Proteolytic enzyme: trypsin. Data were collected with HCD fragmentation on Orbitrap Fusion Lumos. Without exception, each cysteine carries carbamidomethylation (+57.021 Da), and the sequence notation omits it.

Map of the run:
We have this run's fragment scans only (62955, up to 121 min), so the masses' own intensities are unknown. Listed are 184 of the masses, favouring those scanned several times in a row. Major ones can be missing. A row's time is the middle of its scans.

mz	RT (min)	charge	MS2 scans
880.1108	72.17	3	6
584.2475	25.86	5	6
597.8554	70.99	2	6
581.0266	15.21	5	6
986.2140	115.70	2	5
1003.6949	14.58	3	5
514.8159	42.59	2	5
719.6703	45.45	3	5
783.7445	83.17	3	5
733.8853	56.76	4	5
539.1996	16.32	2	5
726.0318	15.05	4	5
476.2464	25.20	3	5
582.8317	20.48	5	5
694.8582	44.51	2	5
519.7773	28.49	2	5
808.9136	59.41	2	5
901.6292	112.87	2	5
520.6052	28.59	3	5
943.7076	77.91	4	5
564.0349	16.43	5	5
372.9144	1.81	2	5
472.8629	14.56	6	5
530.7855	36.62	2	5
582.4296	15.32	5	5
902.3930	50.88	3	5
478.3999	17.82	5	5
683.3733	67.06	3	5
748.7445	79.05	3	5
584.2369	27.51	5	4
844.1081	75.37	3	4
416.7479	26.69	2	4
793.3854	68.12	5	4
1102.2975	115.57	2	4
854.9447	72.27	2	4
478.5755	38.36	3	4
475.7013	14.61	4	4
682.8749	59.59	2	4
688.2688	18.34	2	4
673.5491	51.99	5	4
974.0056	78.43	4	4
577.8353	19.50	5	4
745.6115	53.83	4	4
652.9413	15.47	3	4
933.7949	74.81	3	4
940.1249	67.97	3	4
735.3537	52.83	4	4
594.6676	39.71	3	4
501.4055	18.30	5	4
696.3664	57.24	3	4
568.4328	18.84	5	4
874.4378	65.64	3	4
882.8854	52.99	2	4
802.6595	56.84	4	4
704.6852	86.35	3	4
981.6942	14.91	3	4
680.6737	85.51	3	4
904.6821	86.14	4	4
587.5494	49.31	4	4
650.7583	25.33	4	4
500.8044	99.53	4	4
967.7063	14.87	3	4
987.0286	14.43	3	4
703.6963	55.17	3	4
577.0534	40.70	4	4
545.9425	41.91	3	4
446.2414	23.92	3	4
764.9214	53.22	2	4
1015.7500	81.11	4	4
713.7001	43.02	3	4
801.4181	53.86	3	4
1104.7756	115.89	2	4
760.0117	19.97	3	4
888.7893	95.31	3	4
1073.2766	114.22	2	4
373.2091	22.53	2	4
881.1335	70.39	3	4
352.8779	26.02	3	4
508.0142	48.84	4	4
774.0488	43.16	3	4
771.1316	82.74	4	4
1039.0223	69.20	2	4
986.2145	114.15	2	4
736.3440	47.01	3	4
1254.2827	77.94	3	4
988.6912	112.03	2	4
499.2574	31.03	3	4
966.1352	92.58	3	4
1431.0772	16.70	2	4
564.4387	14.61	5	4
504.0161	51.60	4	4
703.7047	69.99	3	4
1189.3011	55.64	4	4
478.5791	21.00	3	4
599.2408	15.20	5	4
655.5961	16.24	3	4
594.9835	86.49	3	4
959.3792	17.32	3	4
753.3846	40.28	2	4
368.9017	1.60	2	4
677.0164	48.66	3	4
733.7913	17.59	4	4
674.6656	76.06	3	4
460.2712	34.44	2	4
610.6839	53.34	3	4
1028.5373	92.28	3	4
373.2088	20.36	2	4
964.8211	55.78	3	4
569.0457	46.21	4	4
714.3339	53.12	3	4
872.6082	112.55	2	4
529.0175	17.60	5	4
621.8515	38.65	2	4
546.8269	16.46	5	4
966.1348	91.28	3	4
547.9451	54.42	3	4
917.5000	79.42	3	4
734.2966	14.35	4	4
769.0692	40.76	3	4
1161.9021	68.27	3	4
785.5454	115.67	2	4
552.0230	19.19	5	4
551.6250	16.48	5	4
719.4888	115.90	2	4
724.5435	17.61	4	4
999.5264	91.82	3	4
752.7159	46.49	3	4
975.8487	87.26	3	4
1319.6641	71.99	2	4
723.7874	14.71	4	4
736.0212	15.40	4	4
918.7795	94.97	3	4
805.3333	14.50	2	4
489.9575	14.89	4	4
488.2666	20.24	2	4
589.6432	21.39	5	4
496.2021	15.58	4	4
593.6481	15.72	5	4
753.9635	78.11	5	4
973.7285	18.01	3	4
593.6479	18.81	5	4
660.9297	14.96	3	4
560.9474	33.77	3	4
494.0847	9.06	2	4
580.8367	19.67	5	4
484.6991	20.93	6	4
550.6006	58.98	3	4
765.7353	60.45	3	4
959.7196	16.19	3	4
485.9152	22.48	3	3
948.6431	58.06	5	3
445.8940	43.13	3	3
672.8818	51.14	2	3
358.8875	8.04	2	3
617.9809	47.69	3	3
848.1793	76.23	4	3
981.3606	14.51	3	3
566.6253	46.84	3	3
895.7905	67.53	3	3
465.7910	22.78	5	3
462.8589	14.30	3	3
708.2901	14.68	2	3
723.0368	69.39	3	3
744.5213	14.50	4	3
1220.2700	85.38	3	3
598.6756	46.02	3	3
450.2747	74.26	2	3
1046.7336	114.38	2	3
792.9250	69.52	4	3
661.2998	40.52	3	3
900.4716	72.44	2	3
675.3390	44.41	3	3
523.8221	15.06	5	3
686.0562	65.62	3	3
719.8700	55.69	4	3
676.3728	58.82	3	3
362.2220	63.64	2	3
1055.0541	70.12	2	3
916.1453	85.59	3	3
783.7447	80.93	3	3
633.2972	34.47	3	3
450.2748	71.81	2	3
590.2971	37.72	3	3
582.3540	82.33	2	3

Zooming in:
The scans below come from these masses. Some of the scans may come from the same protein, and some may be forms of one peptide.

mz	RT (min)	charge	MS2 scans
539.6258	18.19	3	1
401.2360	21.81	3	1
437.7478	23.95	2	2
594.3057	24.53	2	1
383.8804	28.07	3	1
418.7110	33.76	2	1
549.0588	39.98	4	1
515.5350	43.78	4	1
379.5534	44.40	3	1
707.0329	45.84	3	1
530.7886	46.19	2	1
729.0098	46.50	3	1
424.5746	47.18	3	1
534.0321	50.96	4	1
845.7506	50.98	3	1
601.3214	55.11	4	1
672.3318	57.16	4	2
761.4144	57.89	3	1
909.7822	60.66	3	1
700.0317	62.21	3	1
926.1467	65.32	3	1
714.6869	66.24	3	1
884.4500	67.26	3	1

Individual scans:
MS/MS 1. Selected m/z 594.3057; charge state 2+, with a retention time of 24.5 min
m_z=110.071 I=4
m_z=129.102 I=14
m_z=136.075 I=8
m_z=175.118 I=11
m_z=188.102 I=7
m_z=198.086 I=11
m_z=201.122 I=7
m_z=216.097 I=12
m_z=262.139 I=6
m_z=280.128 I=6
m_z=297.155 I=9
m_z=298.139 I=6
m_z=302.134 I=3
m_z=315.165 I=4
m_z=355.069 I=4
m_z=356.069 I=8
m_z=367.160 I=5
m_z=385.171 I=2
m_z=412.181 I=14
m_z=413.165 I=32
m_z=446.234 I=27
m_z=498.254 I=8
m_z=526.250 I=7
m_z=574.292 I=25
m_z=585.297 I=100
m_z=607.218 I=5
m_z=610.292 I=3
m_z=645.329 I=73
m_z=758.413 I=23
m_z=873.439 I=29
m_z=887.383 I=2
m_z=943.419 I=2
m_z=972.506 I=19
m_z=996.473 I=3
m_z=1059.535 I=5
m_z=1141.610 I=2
Best hit: QSVDIAQGVDR
Estimated probability: 99%
Annotated peaks: 175.118 y1+, 188.102 a2+, 198.086 b2-H2O+, 216.097 b2+, 297.155 b3-H2O+, 298.139 b3-NH3+, 302.134 int. SVD, 315.165 b3+, 412.181 b4-H2O+, 413.165 b4-NH3+, 446.234 y4+, 526.250 b5-NH3+, 574.292 y5+, 585.297 prec-H2O++, 645.329 y6+, 758.413 y7+, 873.439 y8+, 972.506 y9+, 1059.535 y10+

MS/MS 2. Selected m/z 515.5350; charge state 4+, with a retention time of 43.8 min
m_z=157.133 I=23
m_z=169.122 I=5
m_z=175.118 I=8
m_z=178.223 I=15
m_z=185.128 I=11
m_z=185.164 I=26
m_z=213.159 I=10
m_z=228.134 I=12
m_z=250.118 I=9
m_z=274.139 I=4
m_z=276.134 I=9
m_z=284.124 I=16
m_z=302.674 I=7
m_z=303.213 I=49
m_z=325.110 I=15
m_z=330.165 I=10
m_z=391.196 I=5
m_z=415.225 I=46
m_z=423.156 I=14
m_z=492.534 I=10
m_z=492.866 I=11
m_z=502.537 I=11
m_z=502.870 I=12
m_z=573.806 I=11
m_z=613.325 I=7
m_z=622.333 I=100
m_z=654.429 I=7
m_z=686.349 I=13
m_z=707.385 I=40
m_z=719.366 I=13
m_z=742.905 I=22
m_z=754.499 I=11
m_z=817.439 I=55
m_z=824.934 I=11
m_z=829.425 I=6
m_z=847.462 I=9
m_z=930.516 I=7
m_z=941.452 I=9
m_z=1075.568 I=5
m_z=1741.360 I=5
Best hit: ALLNYAGLPADLKDSVDKR
Estimated probability: 99%
Annotated peaks: 157.133 a2+, 175.118 y1+, 185.128 b2+, 228.134 int. LN, 284.124 int. PAD, 302.674 y5++, 303.213 y2+, 391.196 int. LNY, 415.225 y11+++, 573.806 y10++, 613.325 y11-H2O++, 622.333 y11++, 686.349 b7-NH3+, 707.385 y13++, 719.366 y6+, 742.905 y14++, 847.462 y7+, 1075.568 y9+

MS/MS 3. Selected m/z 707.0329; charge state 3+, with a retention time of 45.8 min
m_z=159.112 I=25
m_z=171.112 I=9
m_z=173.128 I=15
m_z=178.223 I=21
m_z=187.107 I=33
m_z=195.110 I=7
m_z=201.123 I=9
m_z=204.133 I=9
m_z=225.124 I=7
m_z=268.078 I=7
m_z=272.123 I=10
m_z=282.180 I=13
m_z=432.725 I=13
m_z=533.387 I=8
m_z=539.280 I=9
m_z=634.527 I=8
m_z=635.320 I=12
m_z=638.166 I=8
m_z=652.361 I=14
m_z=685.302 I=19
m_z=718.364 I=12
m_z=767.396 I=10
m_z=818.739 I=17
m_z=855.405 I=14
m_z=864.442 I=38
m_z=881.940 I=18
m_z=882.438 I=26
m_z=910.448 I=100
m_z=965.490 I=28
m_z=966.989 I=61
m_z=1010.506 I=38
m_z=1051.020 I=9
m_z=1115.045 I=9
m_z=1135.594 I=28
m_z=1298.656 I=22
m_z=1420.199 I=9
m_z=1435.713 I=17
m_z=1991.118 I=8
Best hit: unassigned

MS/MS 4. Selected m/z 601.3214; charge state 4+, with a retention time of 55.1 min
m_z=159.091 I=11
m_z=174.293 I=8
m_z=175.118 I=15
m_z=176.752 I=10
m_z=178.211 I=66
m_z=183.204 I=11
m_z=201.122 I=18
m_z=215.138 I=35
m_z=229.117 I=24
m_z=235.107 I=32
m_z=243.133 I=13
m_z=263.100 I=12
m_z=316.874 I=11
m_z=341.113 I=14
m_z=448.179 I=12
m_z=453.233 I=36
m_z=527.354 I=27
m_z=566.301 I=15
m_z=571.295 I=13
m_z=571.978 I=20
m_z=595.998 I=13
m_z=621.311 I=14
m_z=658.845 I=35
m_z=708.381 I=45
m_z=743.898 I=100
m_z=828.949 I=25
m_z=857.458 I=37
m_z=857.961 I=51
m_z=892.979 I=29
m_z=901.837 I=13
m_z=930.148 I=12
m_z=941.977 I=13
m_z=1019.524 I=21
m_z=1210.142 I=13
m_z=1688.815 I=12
Best hit: ELIDFAGGIAVNALGHCHPALVK
Estimated probability: 90%
Annotated peaks: 201.122 int. ID-CO, 215.138 a2+, 229.117 int. ID, 235.107 int. DF-CO, 243.133 b2+, 263.100 int. DF, 453.233 b4-H2O+, 527.354 y5+, 566.301 y10++, 571.978 y17+++, 658.845 y12++, 708.381 y13++, 743.898 y14++, 828.949 y16++, 857.458 y17++, 857.961 y17++ M+1, 892.979 y18++

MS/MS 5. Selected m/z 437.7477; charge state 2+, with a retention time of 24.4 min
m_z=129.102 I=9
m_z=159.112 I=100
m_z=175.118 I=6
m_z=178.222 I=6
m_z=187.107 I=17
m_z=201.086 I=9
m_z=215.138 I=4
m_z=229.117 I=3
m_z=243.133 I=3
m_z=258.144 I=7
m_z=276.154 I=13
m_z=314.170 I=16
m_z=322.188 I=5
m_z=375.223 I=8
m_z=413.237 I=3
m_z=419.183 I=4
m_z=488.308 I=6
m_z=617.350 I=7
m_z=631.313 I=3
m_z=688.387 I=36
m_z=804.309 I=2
Best hit: SVAELVEK
Estimated probability: 99%
Annotated peaks: 129.102 y1-H2O+, 159.112 a2+, 187.107 b2+, 201.086 int. AE, 215.138 int. EL-CO, 229.117 int. VE, 243.133 int. EL, 258.144 b3+, 276.154 y2+, 314.170 int. AEL, 375.223 y3+, 413.237 int. VAEL, 488.308 y4+, 617.350 y5+, 688.387 y6+

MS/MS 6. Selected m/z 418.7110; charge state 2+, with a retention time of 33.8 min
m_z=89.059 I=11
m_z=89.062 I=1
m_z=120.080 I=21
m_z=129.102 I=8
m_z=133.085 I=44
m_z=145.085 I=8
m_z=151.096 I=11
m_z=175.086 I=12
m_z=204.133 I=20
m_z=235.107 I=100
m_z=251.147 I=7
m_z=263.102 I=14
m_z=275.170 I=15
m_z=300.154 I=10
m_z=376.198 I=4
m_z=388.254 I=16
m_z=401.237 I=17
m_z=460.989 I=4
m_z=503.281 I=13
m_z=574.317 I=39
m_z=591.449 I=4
Best hit: DFADLQK
Estimated probability: 98%
Annotated peaks: 120.080 immonium F, 129.102 y1-H2O+, 235.107 a2+, 263.102 b2+, 275.170 y2+, 300.154 int. ADL, 388.254 y3+, 503.281 y4+, 574.317 y5+

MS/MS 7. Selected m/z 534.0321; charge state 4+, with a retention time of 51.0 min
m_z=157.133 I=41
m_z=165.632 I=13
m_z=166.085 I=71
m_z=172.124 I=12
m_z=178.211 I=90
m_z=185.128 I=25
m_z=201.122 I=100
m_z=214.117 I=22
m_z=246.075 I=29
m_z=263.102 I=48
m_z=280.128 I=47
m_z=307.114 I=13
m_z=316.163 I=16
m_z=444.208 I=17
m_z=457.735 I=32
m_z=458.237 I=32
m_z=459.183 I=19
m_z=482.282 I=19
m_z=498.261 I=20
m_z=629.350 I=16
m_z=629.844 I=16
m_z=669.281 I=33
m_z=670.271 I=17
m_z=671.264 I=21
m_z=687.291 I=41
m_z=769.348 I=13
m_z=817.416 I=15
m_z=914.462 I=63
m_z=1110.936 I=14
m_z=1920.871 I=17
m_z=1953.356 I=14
Best hit: ALFPNPDHTLLPGMFVHAR
Estimated probability: 90%
Annotated peaks: 157.133 a2+, 185.128 b2+, 457.735 y8++, 458.237 y8++ M+1, 482.282 y4+, 629.350 y5+, 817.416 y7+, 914.462 y8+

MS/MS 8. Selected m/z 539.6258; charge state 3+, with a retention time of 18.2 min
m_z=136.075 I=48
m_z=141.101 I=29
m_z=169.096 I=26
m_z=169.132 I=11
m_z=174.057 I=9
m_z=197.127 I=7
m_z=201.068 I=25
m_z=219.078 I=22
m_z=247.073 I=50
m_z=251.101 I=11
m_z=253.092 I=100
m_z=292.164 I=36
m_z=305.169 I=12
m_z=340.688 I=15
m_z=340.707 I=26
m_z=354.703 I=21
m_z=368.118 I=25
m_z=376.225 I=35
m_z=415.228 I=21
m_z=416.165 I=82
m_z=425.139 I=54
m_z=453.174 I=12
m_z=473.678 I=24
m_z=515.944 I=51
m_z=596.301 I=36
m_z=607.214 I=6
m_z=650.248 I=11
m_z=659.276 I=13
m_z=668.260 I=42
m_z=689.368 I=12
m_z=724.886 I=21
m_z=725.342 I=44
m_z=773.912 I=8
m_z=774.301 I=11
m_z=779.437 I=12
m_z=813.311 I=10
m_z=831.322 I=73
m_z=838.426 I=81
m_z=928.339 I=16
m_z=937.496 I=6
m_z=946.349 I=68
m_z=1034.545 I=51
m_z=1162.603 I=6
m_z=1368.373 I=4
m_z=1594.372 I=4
Best hit: no reliable match

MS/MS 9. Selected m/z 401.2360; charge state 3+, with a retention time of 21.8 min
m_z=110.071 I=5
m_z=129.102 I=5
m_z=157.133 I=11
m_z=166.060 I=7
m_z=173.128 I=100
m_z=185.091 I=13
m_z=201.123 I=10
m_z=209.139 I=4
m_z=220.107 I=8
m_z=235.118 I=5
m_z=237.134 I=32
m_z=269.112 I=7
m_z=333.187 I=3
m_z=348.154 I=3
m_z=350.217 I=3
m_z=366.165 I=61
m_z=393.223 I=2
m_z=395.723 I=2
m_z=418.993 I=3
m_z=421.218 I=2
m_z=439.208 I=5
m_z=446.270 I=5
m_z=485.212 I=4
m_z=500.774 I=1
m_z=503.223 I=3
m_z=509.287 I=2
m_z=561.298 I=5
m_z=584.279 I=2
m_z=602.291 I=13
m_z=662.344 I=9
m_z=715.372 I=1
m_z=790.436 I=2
Best hit: ALLNKTDLSAR
Estimated probability: 90%
Annotated peaks: 157.133 a2+, 333.187 y3+, 395.723 y7++, 446.270 y4+, 500.774 y9-NH3++, 509.287 y9++, 561.298 y5+, 662.344 y6+, 790.436 y7+

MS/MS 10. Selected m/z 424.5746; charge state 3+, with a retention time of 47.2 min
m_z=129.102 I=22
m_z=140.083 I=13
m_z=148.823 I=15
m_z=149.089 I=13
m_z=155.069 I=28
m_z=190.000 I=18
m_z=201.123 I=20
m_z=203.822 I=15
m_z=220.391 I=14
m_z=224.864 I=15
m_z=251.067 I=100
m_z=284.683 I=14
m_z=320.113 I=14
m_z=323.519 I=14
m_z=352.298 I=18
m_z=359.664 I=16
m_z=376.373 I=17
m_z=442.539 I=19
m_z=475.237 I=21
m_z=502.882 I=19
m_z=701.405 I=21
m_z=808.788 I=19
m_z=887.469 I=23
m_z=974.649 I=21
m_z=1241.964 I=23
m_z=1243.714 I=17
Best hit: IGTIADLIHYR
Estimated probability: 65%
Other possibilities: anything else - 35%
Annotated peaks: 475.237 y3+, 701.405 y5+, 887.469 y7+

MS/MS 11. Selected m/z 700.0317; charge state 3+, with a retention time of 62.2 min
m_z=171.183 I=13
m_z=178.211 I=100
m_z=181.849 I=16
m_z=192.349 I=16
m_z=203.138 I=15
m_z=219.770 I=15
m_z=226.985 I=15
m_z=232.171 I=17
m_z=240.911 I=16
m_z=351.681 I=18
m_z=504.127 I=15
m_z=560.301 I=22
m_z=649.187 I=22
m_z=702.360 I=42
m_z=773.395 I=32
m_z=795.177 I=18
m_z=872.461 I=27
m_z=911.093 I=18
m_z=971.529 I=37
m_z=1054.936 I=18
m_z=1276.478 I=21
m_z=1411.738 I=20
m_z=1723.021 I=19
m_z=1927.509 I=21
Best hit: EGVQCLIGNGVVVAPDALMR
Estimated probability: 60%
Other possibilities: anything else - 40%
Annotated peaks: 351.681 y6++, 702.360 y6+, 773.395 y7+, 872.461 y8+, 971.529 y9+

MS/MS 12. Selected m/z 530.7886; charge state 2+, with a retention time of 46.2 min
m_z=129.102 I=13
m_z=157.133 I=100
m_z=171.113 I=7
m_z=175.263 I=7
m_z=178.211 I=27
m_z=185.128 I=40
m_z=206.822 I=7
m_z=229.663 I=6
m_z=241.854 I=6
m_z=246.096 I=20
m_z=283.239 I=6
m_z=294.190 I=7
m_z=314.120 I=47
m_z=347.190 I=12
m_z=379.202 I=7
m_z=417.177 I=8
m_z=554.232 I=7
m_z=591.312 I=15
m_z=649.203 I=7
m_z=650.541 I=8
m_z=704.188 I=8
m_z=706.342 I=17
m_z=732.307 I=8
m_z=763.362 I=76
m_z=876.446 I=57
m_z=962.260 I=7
Best hit: ALLGDMLAEK
Estimated probability: 99%
Annotated peaks: 129.102 y1-H2O+, 157.133 a2+, 171.113 int. LG, 185.128 b2+, 347.190 y3+, 417.177 int. LGDM, 591.312 y5+, 706.342 y6+, 763.362 y7+, 876.446 y8+

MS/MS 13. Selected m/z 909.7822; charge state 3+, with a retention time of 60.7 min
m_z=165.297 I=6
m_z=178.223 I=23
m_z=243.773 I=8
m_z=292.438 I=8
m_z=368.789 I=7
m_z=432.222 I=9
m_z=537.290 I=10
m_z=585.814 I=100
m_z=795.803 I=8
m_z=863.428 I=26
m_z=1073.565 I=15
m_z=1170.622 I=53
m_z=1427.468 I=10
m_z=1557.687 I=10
Best hit: M[+15.9949]YNDYLGHSSFILPPLPNTQFTR
Estimated probability: 60%
Other possibilities: anything else - 40%
Annotated peaks: 432.222 y7++, 537.290 y9++, 585.814 y10++, 863.428 y7+, 1073.565 y9+, 1170.622 y10+, 1557.687 b13+

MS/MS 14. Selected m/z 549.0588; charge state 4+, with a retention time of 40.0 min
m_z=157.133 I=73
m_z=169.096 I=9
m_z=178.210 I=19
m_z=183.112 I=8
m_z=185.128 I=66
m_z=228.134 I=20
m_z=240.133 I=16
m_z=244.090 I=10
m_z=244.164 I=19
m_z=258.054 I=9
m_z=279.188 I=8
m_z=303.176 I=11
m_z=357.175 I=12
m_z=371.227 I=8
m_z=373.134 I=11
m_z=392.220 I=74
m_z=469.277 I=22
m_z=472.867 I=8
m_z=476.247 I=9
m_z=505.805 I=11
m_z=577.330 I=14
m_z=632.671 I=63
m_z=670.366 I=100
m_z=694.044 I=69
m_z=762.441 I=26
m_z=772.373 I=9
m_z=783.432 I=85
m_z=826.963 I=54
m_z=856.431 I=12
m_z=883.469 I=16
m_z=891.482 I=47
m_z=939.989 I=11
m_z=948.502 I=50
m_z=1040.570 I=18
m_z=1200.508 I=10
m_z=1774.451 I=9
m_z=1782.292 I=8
Best hit: IALNEELEKIEKPAGISNPK
Estimated probability: 99%
Annotated peaks: 157.133 a2+, 169.096 int. PA, 185.128 b2+, 228.134 int. LN, 244.090 int. NE, 244.164 y2+, 357.175 int. LNE, 371.227 int. LEK, 373.134 int. NEE, 392.220 y8++, 577.330 b10++, 632.671 y17+++, 670.366 y18+++, 694.044 y19+++, 762.441 y14++, 826.963 y15++, 891.482 y16++, 939.989 y17-NH3++, 948.502 y17++

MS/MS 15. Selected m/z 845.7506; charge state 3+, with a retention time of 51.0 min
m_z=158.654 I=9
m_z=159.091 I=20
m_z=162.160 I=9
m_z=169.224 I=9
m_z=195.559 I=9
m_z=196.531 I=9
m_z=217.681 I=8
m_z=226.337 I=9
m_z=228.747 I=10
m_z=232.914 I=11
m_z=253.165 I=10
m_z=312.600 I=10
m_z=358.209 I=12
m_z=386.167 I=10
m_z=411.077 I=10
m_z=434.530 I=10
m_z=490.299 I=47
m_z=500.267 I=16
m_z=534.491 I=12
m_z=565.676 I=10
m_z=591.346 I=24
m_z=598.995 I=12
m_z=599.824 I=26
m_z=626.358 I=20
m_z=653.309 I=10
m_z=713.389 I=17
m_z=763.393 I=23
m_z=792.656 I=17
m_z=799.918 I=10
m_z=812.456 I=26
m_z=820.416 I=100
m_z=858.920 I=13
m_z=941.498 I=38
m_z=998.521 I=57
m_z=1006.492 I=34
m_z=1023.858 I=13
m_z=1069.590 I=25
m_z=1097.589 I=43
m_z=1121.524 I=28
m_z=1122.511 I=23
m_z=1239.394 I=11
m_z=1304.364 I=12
Best hit: IRNELSVEGVTSEDWGGDTPFVK
Estimated probability: 99%
Annotated peaks: 159.091 immonium W, 253.165 b2-NH3+, 490.299 y4+, 591.346 y5+, 599.824 b11++, 626.358 b5+, 713.389 b6+, 763.393 y7+, 812.456 b7+, 820.416 y8+, 941.498 b8+, 998.521 b9+, 1006.492 y9+, 1069.590 a10+, 1097.589 b10+, 1121.524 y10+

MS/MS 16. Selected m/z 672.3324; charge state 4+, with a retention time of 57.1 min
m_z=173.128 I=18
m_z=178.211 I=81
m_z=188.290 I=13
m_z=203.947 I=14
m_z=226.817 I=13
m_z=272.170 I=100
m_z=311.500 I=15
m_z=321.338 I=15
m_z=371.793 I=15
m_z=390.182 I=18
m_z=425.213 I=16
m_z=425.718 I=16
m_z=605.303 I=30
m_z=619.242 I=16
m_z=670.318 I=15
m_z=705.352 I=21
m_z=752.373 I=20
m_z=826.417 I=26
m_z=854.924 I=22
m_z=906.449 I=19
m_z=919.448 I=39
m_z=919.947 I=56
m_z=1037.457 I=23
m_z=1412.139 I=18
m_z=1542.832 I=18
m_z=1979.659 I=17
Best hit: RPTAQLLMTMHELEGEPFFADPR
Estimated probability: 90%
Annotated peaks: 272.170 y2+, 425.213 y7++, 425.718 y7++ M+1, 605.303 y5+, 705.352 b12++, 752.373 y6+, 826.417 b14++, 854.924 b15++, 919.448 b16++, 919.947 b16++ M+1

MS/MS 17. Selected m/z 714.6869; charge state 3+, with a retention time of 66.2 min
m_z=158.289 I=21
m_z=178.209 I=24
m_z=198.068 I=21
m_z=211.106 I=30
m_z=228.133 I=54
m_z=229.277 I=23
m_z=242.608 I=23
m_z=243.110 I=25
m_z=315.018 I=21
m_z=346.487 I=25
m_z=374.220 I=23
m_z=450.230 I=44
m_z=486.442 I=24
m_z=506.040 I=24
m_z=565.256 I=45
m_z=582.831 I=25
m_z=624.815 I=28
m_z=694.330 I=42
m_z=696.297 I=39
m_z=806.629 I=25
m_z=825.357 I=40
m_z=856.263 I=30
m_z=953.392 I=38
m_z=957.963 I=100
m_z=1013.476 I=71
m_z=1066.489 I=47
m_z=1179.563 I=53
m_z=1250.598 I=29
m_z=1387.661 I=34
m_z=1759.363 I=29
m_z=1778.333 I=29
Best hit: VQDLDAIHALLEQMDSSTR
Estimated probability: 99%
Annotated peaks: 211.106 b2-NH3+, 228.133 b2+, 450.230 y4+, 565.256 y5+, 694.330 y12++, 696.297 y6+, 953.392 y8+, 957.963 y17++, 1013.476 y18-NH3++, 1066.489 y9+, 1179.563 y10+, 1250.598 y11+, 1387.661 y12+

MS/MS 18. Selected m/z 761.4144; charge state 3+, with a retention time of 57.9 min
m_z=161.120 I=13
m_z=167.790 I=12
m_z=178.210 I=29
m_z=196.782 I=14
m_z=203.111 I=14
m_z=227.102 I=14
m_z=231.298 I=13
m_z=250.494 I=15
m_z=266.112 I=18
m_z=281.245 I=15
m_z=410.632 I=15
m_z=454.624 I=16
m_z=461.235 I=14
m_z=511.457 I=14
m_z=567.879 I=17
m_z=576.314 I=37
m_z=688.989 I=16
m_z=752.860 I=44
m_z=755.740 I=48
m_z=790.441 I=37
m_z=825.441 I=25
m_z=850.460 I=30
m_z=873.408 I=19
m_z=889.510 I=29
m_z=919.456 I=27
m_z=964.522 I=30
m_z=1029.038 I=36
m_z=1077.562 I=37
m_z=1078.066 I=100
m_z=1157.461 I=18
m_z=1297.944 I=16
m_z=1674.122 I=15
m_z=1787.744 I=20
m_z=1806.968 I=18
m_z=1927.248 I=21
Best hit: KPELDAMLVAQSVAQQLERR
Estimated probability: 60%
Other possibilities: anything else - 40%
Annotated peaks: 755.740 prec-NH3+++, 850.460 y15++, 964.522 y17++, 1029.038 y18++, 1077.562 y19++

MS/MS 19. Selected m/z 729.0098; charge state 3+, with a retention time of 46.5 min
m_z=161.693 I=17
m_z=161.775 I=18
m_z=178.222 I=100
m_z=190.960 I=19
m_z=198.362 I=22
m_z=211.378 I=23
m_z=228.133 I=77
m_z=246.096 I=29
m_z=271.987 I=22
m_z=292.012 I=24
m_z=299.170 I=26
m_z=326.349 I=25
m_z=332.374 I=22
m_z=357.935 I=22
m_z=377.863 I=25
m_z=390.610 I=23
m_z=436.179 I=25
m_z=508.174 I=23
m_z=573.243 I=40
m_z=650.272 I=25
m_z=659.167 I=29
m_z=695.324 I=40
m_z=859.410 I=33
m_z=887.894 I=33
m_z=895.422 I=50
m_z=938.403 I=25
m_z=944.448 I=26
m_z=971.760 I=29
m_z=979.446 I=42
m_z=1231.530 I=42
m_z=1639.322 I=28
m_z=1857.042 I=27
Best hit: VQALQEDVAGACAWIHECK
Estimated probability: 90%
Annotated peaks: 228.133 b2+, 299.170 b3+, 436.179 y3+, 573.243 y4+, 979.446 y17++, 1231.530 y10+

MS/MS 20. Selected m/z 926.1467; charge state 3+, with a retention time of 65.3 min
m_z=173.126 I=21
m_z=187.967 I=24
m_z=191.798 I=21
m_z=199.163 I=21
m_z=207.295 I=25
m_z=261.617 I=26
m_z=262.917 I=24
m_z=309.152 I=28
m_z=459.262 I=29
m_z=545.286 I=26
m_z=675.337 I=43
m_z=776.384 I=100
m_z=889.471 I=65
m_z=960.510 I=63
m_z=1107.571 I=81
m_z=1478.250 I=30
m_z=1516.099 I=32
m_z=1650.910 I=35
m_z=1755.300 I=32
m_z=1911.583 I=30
Best hit: ANPDYFAGKPAVDPLIFAITTDANVR
Estimated probability: 60%
Other possibilities: anything else - 40%
Annotated peaks: 459.262 y4+, 545.286 y10-H2O++, 675.337 y6+, 776.384 y7+, 889.471 y8+, 960.510 y9+, 1107.571 y10+

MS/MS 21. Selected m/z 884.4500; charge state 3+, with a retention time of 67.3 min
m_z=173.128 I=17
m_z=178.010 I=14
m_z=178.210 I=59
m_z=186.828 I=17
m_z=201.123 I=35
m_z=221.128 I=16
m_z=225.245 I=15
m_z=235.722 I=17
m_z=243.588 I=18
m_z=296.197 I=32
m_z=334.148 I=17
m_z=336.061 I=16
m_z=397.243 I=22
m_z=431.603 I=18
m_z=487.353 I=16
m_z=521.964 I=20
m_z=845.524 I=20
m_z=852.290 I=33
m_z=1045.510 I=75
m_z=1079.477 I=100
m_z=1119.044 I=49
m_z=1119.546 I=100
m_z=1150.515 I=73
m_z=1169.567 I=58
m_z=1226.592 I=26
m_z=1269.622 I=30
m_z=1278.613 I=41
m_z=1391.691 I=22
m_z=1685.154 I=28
Best hit: ISITFGGINLEDIKAPECFEIER
Estimated probability: 90%
Annotated peaks: 173.128 a2+, 201.123 b2+, 296.197 b3-H2O+, 397.243 b4-H2O+, 1045.510 y18++, 1079.477 y8+, 1119.044 y19++, 1119.546 y19++ M+1, 1150.515 y9+, 1169.567 y20++, 1269.622 y22++, 1278.613 y10+, 1391.691 y11+

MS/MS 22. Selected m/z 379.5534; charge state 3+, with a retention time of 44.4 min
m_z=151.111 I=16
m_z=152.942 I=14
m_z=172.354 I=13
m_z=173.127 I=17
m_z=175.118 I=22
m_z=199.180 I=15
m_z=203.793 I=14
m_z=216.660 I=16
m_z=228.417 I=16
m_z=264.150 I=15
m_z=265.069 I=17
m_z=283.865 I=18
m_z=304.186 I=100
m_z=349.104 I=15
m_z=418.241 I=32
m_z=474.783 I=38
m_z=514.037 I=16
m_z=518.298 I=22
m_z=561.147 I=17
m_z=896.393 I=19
Best hit: TSLLDYIRR
Estimated probability: 90%
Annotated peaks: 175.118 y1+, 304.186 y4++, 418.241 y6++, 474.783 y7++, 518.298 y8++

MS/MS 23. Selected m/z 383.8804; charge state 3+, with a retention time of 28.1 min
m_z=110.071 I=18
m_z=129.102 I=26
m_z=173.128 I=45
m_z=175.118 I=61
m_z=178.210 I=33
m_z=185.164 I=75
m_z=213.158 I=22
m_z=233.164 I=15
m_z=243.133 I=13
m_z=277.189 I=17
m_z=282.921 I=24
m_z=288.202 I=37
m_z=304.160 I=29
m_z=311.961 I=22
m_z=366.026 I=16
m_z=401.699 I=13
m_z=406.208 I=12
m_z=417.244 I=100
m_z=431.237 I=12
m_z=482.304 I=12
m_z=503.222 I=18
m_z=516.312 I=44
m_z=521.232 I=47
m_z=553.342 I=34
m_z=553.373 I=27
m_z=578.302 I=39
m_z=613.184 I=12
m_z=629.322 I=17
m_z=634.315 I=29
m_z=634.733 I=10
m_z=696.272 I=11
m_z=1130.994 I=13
Best hit: KGGYDLVLER
Estimated probability: 99%
Annotated peaks: 175.118 y1+, 304.160 y2+, 406.208 b4+, 417.244 y3+, 503.222 b5-H2O+, 516.312 y4+, 521.232 b5+, 634.315 b6+

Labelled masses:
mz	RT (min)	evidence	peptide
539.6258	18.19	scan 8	unassigned
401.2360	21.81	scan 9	ALLNKTDLSAR
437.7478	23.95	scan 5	SVAELVEK
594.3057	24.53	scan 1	QSVDIAQGVDR
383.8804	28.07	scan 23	KGGYDLVLER
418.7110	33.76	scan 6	DFADLQK
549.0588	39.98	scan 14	IALNEELEKIEKPAGISNPK
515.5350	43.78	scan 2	ALLNYAGLPADLKDSVDKR
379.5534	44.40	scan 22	TSLLDYIRR
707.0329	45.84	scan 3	unassigned
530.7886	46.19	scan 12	ALLGDMLAEK
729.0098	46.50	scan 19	VQALQEDVAGACAWIHECK
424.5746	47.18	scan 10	IGTIADLIHYR (uncertain)
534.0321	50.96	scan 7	ALFPNPDHTLLPGMFVHAR
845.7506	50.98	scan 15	IRNELSVEGVTSEDWGGDTPFVK
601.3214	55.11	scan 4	ELIDFAGGIAVNALGHCHPALVK
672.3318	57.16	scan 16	RPTAQLLMTMHELEGEPFFADPR
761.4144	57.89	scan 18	KPELDAMLVAQSVAQQLERR (uncertain)
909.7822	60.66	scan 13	M[+15.9949]YNDYLGHSSFILPPLPNTQFTR (uncertain)
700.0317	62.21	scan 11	EGVQCLIGNGVVVAPDALMR (uncertain)
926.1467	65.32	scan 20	ANPDYFAGKPAVDPLIFAITTDANVR (uncertain)
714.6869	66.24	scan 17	VQDLDAIHALLEQMDSSTR
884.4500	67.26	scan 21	ISITFGGINLEDIKAPECFEIER